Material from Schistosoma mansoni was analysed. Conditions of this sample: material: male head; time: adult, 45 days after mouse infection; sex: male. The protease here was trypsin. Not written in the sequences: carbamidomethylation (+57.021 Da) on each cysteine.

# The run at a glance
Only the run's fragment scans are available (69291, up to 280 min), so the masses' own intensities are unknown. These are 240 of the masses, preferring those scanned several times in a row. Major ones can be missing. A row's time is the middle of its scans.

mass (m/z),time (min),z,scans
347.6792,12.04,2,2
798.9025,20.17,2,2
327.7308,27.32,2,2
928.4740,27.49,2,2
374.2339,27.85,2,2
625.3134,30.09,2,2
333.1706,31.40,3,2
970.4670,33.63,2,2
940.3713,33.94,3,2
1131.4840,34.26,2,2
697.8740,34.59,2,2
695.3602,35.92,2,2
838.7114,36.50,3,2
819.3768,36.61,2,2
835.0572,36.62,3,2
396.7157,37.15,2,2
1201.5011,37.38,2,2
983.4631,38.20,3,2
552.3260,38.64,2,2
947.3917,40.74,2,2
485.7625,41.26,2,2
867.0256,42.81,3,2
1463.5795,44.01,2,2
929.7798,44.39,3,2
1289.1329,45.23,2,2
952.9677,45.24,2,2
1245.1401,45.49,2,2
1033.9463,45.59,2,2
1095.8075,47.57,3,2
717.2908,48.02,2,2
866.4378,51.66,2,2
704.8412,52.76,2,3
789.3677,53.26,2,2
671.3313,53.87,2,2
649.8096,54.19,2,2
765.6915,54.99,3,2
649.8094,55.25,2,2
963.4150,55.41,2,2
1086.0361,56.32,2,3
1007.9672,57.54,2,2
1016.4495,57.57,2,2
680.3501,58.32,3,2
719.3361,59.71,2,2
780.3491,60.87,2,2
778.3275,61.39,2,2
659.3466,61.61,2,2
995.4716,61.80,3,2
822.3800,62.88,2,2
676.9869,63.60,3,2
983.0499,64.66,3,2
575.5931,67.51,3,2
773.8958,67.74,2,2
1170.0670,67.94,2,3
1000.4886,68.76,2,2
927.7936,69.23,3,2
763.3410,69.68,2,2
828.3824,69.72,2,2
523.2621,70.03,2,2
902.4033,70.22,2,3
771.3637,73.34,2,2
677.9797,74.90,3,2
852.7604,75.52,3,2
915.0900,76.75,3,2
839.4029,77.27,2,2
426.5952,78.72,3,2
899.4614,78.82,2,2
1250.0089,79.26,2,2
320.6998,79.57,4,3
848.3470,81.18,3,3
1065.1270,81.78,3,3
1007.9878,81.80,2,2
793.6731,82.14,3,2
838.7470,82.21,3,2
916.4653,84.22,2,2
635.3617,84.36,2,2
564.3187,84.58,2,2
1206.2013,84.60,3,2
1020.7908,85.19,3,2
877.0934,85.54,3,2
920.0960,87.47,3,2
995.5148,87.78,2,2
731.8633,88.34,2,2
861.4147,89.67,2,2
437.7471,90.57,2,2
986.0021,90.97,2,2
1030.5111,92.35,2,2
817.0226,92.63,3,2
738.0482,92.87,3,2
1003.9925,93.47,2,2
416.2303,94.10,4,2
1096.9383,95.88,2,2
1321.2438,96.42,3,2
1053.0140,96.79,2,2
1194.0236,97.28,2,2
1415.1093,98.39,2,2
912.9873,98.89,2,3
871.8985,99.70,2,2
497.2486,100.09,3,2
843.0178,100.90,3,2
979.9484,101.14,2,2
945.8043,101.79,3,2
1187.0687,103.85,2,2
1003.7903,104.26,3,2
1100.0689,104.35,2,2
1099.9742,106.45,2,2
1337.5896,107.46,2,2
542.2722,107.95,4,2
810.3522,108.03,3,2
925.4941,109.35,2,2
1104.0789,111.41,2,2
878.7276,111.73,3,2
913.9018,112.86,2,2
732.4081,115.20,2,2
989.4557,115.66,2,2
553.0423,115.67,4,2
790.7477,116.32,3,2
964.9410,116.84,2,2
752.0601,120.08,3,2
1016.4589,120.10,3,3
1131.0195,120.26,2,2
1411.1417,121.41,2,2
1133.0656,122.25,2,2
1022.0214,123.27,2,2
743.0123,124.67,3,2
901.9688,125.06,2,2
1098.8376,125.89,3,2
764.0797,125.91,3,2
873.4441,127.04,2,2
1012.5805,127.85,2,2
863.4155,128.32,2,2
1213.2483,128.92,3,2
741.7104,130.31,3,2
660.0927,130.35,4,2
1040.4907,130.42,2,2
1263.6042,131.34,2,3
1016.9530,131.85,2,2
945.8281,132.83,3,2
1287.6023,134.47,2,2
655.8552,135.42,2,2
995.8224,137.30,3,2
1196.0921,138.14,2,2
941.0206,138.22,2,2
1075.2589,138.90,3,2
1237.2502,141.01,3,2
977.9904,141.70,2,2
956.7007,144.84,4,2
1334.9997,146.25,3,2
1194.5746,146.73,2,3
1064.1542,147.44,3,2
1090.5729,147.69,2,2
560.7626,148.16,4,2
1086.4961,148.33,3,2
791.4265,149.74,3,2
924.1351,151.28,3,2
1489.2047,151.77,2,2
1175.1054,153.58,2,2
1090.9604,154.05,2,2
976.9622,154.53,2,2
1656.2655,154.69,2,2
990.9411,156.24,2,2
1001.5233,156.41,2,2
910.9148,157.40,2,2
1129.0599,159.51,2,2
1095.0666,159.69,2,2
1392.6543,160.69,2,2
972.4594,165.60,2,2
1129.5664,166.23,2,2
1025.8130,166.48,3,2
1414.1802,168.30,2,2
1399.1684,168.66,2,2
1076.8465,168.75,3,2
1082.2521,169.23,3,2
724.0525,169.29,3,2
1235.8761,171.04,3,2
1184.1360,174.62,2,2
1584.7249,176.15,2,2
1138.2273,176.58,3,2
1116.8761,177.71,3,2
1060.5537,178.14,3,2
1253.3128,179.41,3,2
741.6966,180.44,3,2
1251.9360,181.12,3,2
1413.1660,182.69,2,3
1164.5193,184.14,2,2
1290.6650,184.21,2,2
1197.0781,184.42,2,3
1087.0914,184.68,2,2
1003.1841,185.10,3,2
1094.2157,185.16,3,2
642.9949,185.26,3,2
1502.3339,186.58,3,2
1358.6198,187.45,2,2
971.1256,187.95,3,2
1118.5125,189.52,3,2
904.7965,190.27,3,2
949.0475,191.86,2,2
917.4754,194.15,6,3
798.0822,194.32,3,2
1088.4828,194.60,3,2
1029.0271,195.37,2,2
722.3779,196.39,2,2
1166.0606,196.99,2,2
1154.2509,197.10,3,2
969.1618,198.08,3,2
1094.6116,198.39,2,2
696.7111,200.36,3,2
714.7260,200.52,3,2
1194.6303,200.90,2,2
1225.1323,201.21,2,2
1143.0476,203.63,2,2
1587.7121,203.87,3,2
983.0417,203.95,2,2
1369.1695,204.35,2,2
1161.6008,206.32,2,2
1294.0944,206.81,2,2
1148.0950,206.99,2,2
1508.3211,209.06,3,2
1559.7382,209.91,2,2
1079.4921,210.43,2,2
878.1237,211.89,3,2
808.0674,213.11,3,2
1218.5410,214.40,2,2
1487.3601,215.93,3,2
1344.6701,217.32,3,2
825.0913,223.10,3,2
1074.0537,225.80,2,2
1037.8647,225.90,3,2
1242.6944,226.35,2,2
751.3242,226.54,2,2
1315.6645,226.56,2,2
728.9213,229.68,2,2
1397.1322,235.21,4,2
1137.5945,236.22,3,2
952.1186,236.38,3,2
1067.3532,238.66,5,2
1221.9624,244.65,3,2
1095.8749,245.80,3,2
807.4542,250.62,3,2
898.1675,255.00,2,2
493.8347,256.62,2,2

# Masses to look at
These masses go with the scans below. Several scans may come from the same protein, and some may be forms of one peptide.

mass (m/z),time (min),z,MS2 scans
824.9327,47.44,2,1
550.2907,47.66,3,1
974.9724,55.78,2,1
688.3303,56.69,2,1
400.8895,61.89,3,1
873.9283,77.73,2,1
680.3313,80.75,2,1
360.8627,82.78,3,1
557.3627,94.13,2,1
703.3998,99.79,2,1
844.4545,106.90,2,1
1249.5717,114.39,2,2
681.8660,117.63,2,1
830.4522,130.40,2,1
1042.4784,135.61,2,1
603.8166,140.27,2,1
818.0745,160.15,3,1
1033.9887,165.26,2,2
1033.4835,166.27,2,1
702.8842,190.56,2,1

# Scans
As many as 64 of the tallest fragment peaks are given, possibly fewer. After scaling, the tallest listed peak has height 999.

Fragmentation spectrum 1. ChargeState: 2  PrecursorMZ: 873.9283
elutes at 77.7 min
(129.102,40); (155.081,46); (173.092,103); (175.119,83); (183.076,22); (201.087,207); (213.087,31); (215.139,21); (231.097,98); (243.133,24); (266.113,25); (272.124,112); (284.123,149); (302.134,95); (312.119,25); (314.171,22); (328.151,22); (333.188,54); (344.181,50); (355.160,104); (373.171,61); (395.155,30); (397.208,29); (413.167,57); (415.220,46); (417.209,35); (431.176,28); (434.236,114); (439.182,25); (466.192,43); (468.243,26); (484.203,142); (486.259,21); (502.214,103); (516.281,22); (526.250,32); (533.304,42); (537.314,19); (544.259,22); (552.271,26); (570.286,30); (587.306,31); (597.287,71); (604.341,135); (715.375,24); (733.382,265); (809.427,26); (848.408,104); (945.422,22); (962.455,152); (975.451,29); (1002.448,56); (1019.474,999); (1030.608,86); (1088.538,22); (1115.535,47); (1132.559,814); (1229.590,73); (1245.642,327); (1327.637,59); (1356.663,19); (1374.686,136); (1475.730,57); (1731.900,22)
Peptide: AEATEIIGNDEAVTGTR (near certain, 99%)
Protein: Cell polarity protein (A0A5K4ELY6)
Peak labels:
- y10, 1019.47
- y11, 1132.56
- y12, 1245.64
- y7, 733.38
- b2, 201.09
- y9, 962.46
- int(EAT-18), 284.12
- b5-18, 484.20
- y13, 1374.69
- y6, 604.34
- y4, 434.24
- b3, 272.12
- y8, 848.41
- b4-18, 355.16
- a2, 173.09
- b5, 502.21
- int(TE), 231.10
- int(EAT), 302.13
- y1, 175.12
- b6-18, 597.29
- b4, 373.17
- y14, 1475.73
- y10-17, 1002.45
- y3, 333.19
- int(TEI), 344.18
- y11-17, 1115.54
- int(ATEI), 415.22
- y5, 533.30
- y4-17, 417.21
- int(TE-18), 213.09
- int(EATE), 431.18
- y7-18, 715.38
- int(EI), 243.13
- y9-17, 945.42
- y5-17, 516.28
- b2-18, 183.08
- int(EI-28), 215.14
- y13-18, 1356.66

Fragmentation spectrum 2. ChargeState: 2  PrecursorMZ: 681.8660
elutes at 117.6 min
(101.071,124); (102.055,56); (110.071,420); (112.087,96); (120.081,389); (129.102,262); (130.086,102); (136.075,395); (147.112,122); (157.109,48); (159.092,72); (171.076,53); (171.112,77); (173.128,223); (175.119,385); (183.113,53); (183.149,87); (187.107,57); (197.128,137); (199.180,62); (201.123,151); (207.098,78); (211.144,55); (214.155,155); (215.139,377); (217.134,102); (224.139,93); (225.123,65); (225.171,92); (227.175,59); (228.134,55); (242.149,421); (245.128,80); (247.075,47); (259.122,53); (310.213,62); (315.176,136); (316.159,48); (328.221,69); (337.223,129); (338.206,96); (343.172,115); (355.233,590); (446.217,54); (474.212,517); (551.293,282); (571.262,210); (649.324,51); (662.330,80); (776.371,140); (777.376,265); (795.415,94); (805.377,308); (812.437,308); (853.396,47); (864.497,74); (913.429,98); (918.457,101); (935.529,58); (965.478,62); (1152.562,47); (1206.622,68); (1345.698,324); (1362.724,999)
Peptide: RLQLWDFATGR (very likely, 90%)
Protein: Cell polarity protein (A0A5K4ELY6)
Peak labels:
- p, 1362.72
- F immonium, 120.08
- y1, 175.12
- b6, 812.44
- y5, 551.29
- y3-18, 315.18
- Q immonium, 101.07
- R-17 immonium, 112.09
- b6-17, 795.42
- W immonium, 159.09
- y10, 1206.62
- y8, 965.48
- y1-18, 157.11
- y3-17, 316.16

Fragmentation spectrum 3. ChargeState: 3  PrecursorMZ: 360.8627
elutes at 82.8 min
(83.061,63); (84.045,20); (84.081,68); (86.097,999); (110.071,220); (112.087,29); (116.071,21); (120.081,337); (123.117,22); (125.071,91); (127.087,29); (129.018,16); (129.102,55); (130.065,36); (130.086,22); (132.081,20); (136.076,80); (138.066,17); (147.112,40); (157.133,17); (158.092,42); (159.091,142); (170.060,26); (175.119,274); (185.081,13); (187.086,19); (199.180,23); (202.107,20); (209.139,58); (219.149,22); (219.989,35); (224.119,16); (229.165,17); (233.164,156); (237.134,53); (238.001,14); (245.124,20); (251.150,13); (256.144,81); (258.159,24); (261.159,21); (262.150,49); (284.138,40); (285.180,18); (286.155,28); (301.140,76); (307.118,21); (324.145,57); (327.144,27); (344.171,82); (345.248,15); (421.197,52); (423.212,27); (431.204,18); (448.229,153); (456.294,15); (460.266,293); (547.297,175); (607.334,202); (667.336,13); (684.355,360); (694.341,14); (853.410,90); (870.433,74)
Peptide: LPWHVWSR (near certain, 99%)
Protein: Cell polarity protein (A0A5K4ELY6)
Peak labels:
- L/I immonium, 86.10
- y5, 684.36
- y1, 175.12
- H immonium, 110.07
- y4, 547.30
- y3, 448.23
- W immonium, 159.09
- y6-17, 853.41
- int(PW-28), 256.14
- y6, 870.43
- int(HV-28), 209.14
- int(WH), 324.15
- int(HV), 237.13
- int(PWH), 421.20
- y2, 262.15
- y1-17, 158.09
- int(PW), 284.14
- R-17 immonium, 112.09
- int(VW), 286.16
- int(WHV), 423.21
- int(VW-28), 258.16
- y2-17, 245.12
- y3-17, 431.20
- y5-17, 667.34

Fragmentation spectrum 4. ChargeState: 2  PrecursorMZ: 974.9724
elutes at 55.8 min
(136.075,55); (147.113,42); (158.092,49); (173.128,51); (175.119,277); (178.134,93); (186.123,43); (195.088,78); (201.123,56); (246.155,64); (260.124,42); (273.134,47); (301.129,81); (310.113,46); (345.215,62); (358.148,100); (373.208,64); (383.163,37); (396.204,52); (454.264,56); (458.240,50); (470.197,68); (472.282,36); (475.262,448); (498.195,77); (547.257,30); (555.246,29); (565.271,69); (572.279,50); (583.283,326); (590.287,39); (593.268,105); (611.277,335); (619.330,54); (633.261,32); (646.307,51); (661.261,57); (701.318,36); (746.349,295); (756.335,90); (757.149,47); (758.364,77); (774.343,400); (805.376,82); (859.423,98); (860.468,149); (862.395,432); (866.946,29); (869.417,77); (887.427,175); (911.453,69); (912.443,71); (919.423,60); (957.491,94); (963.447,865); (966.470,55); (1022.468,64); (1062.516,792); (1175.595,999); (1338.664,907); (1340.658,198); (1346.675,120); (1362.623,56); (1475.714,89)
Peptide: LSTDGHYLVTGSQDQTAR (near certain, 99%)
Protein: Cell polarity protein (A0A5K4ELY6)
Peak labels:
- y11, 1175.60
- y12, 1338.66
- y9, 963.45
- y10, 1062.52
- y4, 475.26
- y8, 862.40
- b7, 774.34
- b6, 611.28
- a6, 583.28
- a7, 746.35
- y1, 175.12
- b8, 887.43
- b6-18, 593.27
- int(GHY), 358.15
- b7-18, 756.34
- y13, 1475.71
- y7, 805.38
- int(HY), 301.13
- int(GH), 195.09
- b8-18, 869.42
- y14-17^2, 758.36
- y2, 246.16
- b2, 201.12
- Y immonium, 136.08
- a2, 173.13
- y5-18, 572.28
- y4-17, 458.24
- y1-17, 158.09
- int(HY-28), 273.13
- int(DGH), 310.11
- y5, 590.29
- y6-17, 701.32

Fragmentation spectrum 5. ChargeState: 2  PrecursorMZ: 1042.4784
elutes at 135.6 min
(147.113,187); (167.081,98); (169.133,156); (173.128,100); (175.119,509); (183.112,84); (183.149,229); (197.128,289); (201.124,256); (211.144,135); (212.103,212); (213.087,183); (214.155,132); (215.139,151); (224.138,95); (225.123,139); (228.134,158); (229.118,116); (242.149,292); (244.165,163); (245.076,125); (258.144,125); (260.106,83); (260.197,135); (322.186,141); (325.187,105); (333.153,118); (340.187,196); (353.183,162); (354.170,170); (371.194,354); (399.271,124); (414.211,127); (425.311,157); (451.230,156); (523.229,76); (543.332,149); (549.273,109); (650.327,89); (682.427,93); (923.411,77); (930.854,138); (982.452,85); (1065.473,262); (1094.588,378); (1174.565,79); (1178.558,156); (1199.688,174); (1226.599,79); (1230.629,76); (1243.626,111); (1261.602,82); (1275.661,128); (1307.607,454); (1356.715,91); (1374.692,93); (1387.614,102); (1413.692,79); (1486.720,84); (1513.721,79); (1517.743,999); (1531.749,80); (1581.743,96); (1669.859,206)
Peptide: QLEMPIEIM[Oxidation]CTATCITR picked at isotope +1 (likely, 75%); alternatively anything else (long shot, 25%)
Protein: Cell polarity protein (A0A5K4ELY6), if the peptide is right
Peak labels:
- y13-64, 1517.74
- y1, 175.12
- y11-64, 1307.61
- b3, 371.19
- b2, 242.15
- y9-64, 1065.47
- int(PIE), 340.19
- b3-17, 354.17
- b3-18, 353.18
- y10-64, 1178.56
- b2-17, 225.12
- a2, 214.16
- y4, 549.27
- y13, 1581.74
- b2-18, 224.14
- y5, 650.33
- y8, 982.45

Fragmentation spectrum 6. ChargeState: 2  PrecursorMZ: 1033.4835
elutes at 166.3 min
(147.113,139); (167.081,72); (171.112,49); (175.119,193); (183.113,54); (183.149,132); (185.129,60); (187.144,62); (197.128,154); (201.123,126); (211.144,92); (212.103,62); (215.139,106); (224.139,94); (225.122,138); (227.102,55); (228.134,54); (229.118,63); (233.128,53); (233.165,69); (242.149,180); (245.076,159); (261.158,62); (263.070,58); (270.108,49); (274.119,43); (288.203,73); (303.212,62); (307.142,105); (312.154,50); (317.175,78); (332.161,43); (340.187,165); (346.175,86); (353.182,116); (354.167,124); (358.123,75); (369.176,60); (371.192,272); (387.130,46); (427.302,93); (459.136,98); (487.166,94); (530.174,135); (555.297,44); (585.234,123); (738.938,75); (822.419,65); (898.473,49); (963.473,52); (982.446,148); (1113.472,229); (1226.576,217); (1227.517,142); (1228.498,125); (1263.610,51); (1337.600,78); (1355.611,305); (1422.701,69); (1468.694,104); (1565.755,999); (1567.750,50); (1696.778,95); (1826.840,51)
Peptide: [Gln->pyro-Glu]-QLEM[Oxidation]PIEIMCTATCITR (very likely, 90%)
Protein: Cell polarity protein (A0A5K4ELY6)
Peak labels:
- y13, 1565.76
- y11, 1355.61
- y9, 1113.47
- y10, 1226.58
- y1, 175.12
- int(PIE), 340.19
- a2, 197.13
- y8, 982.45
- b10-17, 1227.52
- b2, 225.12
- int(PI-28), 183.15
- b3, 354.17
- int(IT), 215.14
- y12, 1468.69
- int(PI), 211.14
- y11-18, 1337.60
- y7, 822.42
- int(IT-28), 187.14

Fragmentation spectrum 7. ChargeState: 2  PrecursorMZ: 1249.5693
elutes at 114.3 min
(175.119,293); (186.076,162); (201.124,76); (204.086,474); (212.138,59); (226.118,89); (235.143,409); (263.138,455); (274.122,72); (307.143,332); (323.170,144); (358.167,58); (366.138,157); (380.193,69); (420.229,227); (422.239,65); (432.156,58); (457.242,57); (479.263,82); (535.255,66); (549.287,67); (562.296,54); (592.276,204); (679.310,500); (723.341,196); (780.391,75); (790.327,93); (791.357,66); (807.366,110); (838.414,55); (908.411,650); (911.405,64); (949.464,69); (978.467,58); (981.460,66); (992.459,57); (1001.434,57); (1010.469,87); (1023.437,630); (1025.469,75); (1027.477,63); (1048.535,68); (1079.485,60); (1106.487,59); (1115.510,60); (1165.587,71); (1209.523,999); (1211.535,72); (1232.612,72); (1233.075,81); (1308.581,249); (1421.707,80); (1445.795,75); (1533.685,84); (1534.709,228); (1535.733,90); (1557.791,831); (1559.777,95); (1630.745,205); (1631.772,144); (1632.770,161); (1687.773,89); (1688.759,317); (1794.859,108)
Peptide: YVVTGSGM[Oxidation]GPPQVWDTQSGDLCK (near certain, 99%)
Protein: Cell polarity protein (A0A5K4ELY6)
Peak labels:
- y10, 1209.52
- y8, 908.41
- y9, 1023.44
- y6, 679.31
- b2, 263.14
- a2, 235.14
- y2, 307.14
- y11, 1308.58
- y3, 420.23
- y14, 1630.75
- y5, 592.28
- int(PPQVWD), 723.34
- int(PPQ), 323.17
- y7, 807.37
- y7-17, 790.33
- int(PQ), 226.12
- y15, 1687.77
- y13, 1533.69
- int(VT), 201.12
- int(LC), 274.12
- int(GPPQ), 380.19
- y4, 535.26
- int(PPQV), 422.24

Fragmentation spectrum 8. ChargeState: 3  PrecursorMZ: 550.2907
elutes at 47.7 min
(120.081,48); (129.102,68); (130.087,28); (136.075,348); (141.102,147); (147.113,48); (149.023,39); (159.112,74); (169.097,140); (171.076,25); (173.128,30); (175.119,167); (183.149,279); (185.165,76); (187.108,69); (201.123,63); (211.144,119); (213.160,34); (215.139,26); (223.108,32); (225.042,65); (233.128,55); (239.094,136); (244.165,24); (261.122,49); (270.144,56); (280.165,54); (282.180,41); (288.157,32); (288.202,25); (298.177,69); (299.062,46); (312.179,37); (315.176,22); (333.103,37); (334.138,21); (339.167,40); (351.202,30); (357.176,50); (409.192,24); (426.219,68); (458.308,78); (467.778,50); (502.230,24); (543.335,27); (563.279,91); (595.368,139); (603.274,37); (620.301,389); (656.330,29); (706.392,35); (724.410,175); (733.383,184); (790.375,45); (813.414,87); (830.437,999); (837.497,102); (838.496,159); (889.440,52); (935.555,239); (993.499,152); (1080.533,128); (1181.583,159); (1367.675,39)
Peptide: APLSVTSYPIGHNHR (near certain, 99%)
Protein: Cell polarity protein (A0A5K4ELY6)
Peak labels:
- y7, 830.44
- y5, 620.30
- Y immonium, 136.08
- int(PL-28), 183.15
- y6, 733.38
- y1, 175.12
- y10, 1181.58
- y8, 993.50
- a2, 141.10
- b2, 169.10
- y9, 1080.53
- int(PL), 211.14
- y4, 563.28
- y7-17, 813.41
- int(SV-28), 159.11
- int(PLS), 298.18
- int(SV), 187.11
- y3, 426.22
- int(LS), 201.12
- int(SVT-18), 270.14
- int(YP-28), 233.13
- int(PLS-18), 280.17
- int(YP), 261.12
- b3, 282.18
- y12, 1367.68
- y2, 312.18
- y5-17, 603.27
- int(SVT), 288.16
- b4-18, 351.20
- int(LS-28), 173.13
- int(PIGHNH), 656.33
- y3-17, 409.19

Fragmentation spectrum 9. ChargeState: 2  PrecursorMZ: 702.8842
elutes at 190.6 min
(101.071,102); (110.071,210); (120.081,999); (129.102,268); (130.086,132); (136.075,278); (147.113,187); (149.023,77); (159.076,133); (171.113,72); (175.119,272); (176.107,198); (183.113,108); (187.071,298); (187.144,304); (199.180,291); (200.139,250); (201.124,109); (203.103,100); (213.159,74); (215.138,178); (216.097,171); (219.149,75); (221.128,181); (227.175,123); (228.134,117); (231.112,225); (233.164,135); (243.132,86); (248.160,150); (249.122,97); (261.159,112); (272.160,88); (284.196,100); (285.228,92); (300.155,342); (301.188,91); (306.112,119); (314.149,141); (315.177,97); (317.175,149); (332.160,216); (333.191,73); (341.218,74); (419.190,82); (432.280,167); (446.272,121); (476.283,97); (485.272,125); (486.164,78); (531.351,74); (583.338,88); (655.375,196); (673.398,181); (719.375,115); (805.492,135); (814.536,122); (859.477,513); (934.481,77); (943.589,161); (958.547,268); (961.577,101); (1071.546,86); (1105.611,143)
Peptide: GELFVWNLLTGR (near certain, 99%)
Protein: Cell polarity protein (A0A5K4ELY6)
Peak labels:
- F immonium, 120.08
- y7, 859.48
- b3, 300.16
- b2, 187.07
- y1, 175.12
- y8, 958.55
- y6, 673.40
- y9, 1105.61
- a2, 159.08
- y4, 446.27
- y3-18, 315.18
- a3, 272.16
- int(NLL), 341.22
- y3, 333.19

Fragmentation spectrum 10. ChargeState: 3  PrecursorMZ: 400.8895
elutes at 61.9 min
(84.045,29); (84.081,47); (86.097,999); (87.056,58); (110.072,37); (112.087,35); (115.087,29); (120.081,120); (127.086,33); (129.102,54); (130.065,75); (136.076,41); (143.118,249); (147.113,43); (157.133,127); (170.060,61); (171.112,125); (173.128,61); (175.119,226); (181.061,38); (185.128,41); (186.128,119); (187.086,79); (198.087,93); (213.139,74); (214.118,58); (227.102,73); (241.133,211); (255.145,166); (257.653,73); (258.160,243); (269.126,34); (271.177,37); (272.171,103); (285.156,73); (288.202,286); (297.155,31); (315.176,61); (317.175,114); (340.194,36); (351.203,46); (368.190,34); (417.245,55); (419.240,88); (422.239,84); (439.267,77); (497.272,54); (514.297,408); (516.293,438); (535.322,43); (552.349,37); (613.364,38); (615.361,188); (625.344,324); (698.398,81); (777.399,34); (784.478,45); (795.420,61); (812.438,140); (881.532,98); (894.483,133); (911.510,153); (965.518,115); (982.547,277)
Peptide: KGWIAMPELR (very likely, 90%)
Protein: TAL13 (A0A223A3K1)
Peak labels:
- L/I immonium, 86.10
- y4, 514.30
- y2, 288.20
- y1, 175.12
- y7-17, 812.44
- y4^2, 257.65
- y3, 417.25
- y4-17, 497.27
- K-17 immonium, 84.08
- y2-17, 271.18
- R-17 immonium, 112.09
- E-18 immonium, 84.05

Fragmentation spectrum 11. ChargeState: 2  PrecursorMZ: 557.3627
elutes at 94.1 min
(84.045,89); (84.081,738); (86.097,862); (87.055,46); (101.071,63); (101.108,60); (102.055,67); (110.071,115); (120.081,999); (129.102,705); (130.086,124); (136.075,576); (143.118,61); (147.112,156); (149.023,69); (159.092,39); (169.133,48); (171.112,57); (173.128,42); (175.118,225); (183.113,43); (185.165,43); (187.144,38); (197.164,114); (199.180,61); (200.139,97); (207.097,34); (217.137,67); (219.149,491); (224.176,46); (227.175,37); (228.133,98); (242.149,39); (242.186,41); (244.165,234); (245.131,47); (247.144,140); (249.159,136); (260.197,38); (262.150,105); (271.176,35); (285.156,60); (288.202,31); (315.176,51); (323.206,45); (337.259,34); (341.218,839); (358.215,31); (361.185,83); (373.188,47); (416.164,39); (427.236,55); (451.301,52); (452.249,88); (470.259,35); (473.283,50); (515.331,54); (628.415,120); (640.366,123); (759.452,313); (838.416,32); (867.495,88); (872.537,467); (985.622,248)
Peptide: KLIMLQVLR (near certain, 99%)
Protein: Cell polarity protein (A0A5K4ELY6)
Peak labels:
- L/I immonium, 86.10
- int(LQV), 341.22
- K-17 immonium, 84.08
- y7, 872.54
- y6, 759.45
- y8, 985.62
- y1, 175.12
- y5, 628.42
- Q-17 immonium, 84.05
- Q immonium, 101.07
- a1, 101.11
- y4, 515.33
- int(MLQ), 373.19
- b2-18, 224.18
- b2, 242.19
- y2-17, 271.18
- b3-18, 337.26
- y2, 288.20
- int(LIM), 358.22

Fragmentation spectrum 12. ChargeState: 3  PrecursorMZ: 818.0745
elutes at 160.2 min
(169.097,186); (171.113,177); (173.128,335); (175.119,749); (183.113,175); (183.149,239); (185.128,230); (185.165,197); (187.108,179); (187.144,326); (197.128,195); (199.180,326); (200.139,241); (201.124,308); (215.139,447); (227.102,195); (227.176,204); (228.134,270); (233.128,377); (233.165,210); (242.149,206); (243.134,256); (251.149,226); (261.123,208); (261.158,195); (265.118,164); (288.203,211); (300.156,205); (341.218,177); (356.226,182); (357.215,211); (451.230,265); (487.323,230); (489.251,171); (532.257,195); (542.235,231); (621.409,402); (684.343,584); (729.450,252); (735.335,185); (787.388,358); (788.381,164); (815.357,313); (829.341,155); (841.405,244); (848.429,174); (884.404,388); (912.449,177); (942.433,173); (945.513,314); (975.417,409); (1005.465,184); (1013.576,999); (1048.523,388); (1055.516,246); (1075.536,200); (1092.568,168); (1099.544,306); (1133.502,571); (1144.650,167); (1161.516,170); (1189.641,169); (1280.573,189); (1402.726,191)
Peptide: IRDGNQMCWFTSNIEILQVK (very likely, 90%)
Protein: Cell polarity protein (A0A5K4ELY6)
Peak labels:
- b6, 684.34
- b8, 975.42
- y6, 729.45
- y4, 487.32
- y3-17, 357.22
- y6-18^2, 356.23
- y10, 1144.65

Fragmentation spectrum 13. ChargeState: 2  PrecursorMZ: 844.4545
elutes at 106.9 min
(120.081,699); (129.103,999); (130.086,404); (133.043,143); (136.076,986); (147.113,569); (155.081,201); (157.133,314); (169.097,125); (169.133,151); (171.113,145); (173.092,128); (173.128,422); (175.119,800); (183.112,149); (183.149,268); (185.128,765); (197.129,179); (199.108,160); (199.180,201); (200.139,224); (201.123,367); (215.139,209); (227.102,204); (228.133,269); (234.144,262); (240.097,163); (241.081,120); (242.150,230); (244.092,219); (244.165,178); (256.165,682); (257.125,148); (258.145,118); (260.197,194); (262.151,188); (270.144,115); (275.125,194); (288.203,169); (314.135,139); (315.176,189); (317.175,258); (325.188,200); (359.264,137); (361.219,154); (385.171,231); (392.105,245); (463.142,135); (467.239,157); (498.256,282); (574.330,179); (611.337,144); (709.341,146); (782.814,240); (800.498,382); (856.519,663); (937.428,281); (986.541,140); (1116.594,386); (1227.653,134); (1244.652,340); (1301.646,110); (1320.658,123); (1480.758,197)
Peptide: LAAICCAAPESAIIVK picked at isotope +1 (toss-up, 50%); alternatively anything else (toss-up, 50%)
Protein: Cell polarity protein (A0A5K4ELY6), if the peptide is right
Peak labels:
- y1-18, 129.10
- b2, 185.13
- b3, 256.17
- y8, 856.52
- y1, 147.11
- y1-17, 130.09
- a2, 157.13
- int(PESAI), 498.26
- int(CCA), 392.11
- int(APES), 385.17
- int(PESAII), 611.34
- C(cam) immonium, 133.04
- int(PES), 314.14
- y3, 359.26
- int(CCAA), 463.14

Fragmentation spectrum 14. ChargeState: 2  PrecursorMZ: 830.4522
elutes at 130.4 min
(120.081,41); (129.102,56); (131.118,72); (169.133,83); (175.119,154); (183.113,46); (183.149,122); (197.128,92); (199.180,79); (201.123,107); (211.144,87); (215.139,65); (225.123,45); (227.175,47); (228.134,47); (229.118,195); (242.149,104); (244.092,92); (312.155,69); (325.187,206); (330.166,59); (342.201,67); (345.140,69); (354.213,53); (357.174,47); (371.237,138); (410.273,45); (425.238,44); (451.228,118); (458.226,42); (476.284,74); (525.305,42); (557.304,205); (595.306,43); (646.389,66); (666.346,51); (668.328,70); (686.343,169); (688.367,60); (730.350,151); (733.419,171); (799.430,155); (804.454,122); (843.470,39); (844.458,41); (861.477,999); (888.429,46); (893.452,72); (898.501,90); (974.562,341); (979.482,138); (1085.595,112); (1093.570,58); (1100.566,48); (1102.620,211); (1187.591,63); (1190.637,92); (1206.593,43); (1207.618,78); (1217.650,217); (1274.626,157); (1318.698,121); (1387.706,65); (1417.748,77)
Peptide: LDLTDQIGASGISTIR (near certain, 99%)
Protein: Cell polarity protein (A0A5K4ELY6)
Peak labels:
- y9, 861.48
- y10, 974.56
- y12, 1217.65
- y11, 1102.62
- b2, 229.12
- y7, 733.42
- b6, 686.34
- b7, 799.43
- y1, 175.12
- y3-18, 371.24
- y8, 804.45
- y13, 1318.70
- y11-17, 1085.60
- a2, 201.12
- int(QI), 242.15
- int(LT-18), 197.13
- int(DQ), 244.09
- y4, 476.28
- b6-18, 668.33
- int(DLT-18), 312.16
- int(TDQ), 345.14
- b3, 342.20
- y6, 646.39
- int(LT), 215.14
- int(DLT), 330.17
- int(DQI), 357.17
- b4-18, 425.24
- int(LTDQ), 458.23
- y9-17, 844.46
- y9-18, 843.47

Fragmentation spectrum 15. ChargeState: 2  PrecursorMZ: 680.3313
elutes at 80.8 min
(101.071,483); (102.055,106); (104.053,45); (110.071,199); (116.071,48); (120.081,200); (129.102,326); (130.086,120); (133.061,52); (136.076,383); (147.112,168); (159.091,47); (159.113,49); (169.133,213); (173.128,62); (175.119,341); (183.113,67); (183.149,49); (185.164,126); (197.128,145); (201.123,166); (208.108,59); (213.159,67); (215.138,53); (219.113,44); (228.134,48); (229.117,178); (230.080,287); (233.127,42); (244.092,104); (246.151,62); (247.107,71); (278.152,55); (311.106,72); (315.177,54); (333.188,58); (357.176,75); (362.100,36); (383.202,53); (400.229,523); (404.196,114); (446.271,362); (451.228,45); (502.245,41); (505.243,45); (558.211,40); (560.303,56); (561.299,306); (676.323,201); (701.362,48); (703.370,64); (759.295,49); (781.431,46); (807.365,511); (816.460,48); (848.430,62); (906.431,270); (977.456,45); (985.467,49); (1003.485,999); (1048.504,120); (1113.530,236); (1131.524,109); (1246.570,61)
Peptide: IDQPVMDDLSAR (near certain, 99%)
Protein: Cell polarity protein (A0A5K4ELY6)
Peak labels:
- y9, 1003.49
- y7, 807.37
- Q immonium, 101.07
- y4, 446.27
- y1, 175.12
- y5, 561.30
- y8, 906.43
- y10-18, 1113.53
- int(PV-28), 169.13
- y6, 676.32
- b2, 229.12
- a2, 201.12
- int(PV), 197.13
- int(DQ), 244.09
- b3, 357.18
- y11, 1246.57
- y3, 333.19
- y3-18, 315.18
- y9-18, 985.47
- M immonium, 104.05
- y9^2, 502.25
- int(MDD), 362.10

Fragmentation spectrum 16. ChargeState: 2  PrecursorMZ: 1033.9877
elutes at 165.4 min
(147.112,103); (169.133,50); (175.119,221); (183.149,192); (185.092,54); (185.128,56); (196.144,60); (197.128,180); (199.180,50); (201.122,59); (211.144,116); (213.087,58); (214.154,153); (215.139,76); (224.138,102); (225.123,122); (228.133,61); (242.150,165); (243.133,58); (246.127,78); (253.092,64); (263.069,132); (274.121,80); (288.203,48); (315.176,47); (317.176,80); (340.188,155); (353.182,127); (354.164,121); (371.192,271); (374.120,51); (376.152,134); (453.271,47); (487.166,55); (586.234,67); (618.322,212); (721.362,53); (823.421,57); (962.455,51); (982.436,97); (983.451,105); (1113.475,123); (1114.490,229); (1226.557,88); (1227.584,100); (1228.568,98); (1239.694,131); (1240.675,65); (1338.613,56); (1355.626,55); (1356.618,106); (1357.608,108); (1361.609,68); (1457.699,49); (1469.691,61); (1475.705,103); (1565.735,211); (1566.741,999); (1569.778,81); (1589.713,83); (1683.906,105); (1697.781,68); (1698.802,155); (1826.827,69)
Relative to scan 6, the neutral mass is about 1.01 Da heavier. Recurring here: scan 6's y1, y8, y9, y10, y11 and y13.
Peptide: QLEMPIEIMCTATCITR (near certain, 99%)
Protein: Cell polarity protein (A0A5K4ELY6)
Peak labels:
- b3, 371.19
- y1, 175.12
- y13, 1565.74
- b2, 242.15
- int(PIE), 340.19
- a2, 214.15
- b3-18, 353.18
- y9, 1113.48
- b2-17, 225.12
- b3-17, 354.16
- b2-18, 224.14
- y8, 982.44
- y10, 1226.56
- y11, 1355.63
- y6, 721.36
- int(PIEI), 453.27

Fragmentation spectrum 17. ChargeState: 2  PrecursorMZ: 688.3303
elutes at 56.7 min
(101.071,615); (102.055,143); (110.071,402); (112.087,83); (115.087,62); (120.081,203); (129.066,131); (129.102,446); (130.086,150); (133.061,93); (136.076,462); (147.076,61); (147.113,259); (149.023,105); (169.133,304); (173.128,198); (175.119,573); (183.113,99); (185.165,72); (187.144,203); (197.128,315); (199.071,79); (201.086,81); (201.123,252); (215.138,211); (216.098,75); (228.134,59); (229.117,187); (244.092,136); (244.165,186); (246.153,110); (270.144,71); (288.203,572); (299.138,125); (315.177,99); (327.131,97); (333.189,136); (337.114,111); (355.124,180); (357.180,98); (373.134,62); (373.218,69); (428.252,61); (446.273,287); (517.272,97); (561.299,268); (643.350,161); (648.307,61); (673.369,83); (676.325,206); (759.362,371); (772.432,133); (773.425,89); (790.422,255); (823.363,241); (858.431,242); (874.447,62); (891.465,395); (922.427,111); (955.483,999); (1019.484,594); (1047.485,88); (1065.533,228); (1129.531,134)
Against scan 15, this peptide measures about 16.00 Da heavier. Shared peaks include scan 15's b2, b3, y1, y3, y4, y5 and y6. Moved by the same mass: that scan's y7 to 823.36, y8 to 922.43, y9 to 1019.48.
Peptide: IDQPVM[Oxidation]DDLSAR (near certain, 99%)
Protein: Cell polarity protein (A0A5K4ELY6)
Peak labels:
- y9-64, 955.48
- Q immonium, 101.07
- y9, 1019.48
- y1, 175.12
- y7-64, 759.36
- y4, 446.27
- y5, 561.30
- a2, 201.12
- y8-64, 858.43
- y7, 823.36
- y6, 676.33
- b2, 229.12
- y3, 333.19
- y10-18, 1129.53
- y8, 922.43
- y2, 246.15
- y3-18, 315.18
- b3, 357.18
- R-17 immonium, 112.09

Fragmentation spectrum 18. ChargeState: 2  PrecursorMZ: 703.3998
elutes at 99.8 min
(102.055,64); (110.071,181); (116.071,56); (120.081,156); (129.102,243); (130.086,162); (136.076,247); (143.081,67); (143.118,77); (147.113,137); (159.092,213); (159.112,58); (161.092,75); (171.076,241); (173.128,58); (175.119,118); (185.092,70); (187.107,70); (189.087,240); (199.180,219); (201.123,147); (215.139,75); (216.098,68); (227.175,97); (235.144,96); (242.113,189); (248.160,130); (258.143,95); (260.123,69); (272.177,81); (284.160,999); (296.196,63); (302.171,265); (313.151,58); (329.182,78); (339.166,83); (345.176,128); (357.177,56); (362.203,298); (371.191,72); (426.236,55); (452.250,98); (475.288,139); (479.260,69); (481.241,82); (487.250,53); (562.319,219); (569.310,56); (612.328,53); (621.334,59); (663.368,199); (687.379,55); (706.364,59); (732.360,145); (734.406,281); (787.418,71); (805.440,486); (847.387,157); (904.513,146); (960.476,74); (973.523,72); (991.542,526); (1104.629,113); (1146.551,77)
Peptide: unidentified

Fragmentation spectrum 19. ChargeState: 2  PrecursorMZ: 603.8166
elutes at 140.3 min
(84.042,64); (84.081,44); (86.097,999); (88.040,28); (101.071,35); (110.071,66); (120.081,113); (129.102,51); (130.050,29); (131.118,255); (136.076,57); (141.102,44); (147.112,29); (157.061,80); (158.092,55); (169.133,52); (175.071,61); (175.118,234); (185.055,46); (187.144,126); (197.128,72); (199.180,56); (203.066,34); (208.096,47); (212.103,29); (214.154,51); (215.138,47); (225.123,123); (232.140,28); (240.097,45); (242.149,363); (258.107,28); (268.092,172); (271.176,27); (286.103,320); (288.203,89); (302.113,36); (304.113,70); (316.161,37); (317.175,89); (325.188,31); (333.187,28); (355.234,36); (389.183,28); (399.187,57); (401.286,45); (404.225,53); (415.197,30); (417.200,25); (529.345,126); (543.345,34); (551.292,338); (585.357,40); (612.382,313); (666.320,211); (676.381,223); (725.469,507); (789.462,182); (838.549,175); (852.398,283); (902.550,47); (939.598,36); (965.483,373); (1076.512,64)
Compared with scan 2, this peptide measures about 156.10 Da lighter. Shared peaks include scan 2's y1, y5 and y8.
Peptide: LQLWDFATGR (near certain, 99%)
Protein: Cell polarity protein (A0A5K4ELY6)
Peak labels:
- L/I immonium, 86.10
- y8, 965.48
- b2, 242.15
- y5, 551.29
- y7, 852.40
- y1, 175.12
- y6, 666.32
- b2-17, 225.12
- F immonium, 120.08
- y9-17, 1076.51
- y1-17, 158.09
- y4, 404.23
- a2, 214.15
- y3-17, 316.16
- int(WD), 302.11
- b3, 355.23
- Q immonium, 101.07
- int(LWD), 415.20
- y2, 232.14
- y3, 333.19
- D immonium, 88.04

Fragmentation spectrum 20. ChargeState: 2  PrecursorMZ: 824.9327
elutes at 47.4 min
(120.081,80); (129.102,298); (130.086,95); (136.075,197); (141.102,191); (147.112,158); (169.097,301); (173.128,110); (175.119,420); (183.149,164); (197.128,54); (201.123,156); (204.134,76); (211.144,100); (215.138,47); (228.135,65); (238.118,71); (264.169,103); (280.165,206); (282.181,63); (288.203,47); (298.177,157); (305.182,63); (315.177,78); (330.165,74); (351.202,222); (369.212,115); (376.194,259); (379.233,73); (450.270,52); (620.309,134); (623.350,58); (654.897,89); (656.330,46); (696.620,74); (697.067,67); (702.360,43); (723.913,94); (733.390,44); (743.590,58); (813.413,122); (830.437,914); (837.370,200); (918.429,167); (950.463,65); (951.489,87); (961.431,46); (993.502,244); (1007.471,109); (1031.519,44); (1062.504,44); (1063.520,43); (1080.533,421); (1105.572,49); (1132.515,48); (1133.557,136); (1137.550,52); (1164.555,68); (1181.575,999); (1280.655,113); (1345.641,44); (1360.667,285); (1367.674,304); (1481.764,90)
The same neutral mass as scan 8, at another charge and at about the same time. The peaks in common include that scan's b3, y1, y6, y7, y8, y9, y10 and y12.
Peptide: APLSVTSYPIGHNHR (near certain, 99%)
Protein: Cell polarity protein (A0A5K4ELY6)
Peak labels:
- y10, 1181.58
- y7, 830.44
- y9, 1080.53
- y1, 175.12
- y12, 1367.67
- b2, 169.10
- y8, 993.50
- b4-18, 351.20
- int(PLS-18), 280.17
- Y immonium, 136.08
- a2, 141.10
- int(PL-28), 183.15
- int(PLS), 298.18
- int(LS), 201.12
- y7-17, 813.41
- b4, 369.21
- y11, 1280.66
- int(LS-28), 173.13
- b3-18, 264.17
- int(PL), 211.14
- y10-17, 1164.56
- b3, 282.18
- b5-18, 450.27
- int(PIGHNH), 656.33
- y6, 733.39

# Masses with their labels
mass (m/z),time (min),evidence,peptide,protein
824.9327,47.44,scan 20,APLSVTSYPIGHNHR,Cell polarity protein (A0A5K4ELY6)
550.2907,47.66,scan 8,APLSVTSYPIGHNHR,Cell polarity protein (A0A5K4ELY6)
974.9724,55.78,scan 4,LSTDGHYLVTGSQDQTAR,Cell polarity protein (A0A5K4ELY6)
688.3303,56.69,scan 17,IDQPVM[Oxidation]DDLSAR,Cell polarity protein (A0A5K4ELY6)
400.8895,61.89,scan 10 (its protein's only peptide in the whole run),KGWIAMPELR,TAL13 (A0A223A3K1) (rests on one peptide)
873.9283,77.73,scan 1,AEATEIIGNDEAVTGTR,Cell polarity protein (A0A5K4ELY6)
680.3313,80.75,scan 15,IDQPVMDDLSAR,Cell polarity protein (A0A5K4ELY6)
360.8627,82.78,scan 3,LPWHVWSR,Cell polarity protein (A0A5K4ELY6)
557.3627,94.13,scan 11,KLIMLQVLR,Cell polarity protein (A0A5K4ELY6)
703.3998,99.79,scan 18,unknown,-
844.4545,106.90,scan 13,LAAICCAAPESAIIVK picked at isotope +1 (only a guess),"Cell polarity protein (A0A5K4ELY6), if the peptide is right"
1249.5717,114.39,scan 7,YVVTGSGM[Oxidation]GPPQVWDTQSGDLCK,Cell polarity protein (A0A5K4ELY6)
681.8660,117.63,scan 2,RLQLWDFATGR,Cell polarity protein (A0A5K4ELY6)
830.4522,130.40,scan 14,LDLTDQIGASGISTIR,Cell polarity protein (A0A5K4ELY6)
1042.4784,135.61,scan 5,QLEMPIEIM[Oxidation]CTATCITR picked at isotope +1 (uncertain),"Cell polarity protein (A0A5K4ELY6), if the peptide is right"
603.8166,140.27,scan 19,LQLWDFATGR,Cell polarity protein (A0A5K4ELY6)
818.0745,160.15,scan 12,IRDGNQMCWFTSNIEILQVK,Cell polarity protein (A0A5K4ELY6)
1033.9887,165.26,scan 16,QLEMPIEIMCTATCITR,Cell polarity protein (A0A5K4ELY6)
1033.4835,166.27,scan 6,[Gln->pyro-Glu]-QLEM[Oxidation]PIEIMCTATCITR,Cell polarity protein (A0A5K4ELY6)
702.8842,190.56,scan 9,GELFVWNLLTGR,Cell polarity protein (A0A5K4ELY6)

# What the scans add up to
- Scans 1, 2, 3, 4, 6, 7, 8, 9, 11, 12, 14, 15, 16, 17, 19 and 20: 13 peptides of Cell polarity protein (A0A5K4ELY6). These scans cover residues 744-751, 2247-2289, 2311-2333, 2378-2405, 2499-2515, 2517-2528, 2559-2576, 2622-2641 and 2660-2668 of its 2704 residues. Scans 5 and 13 may belong here too.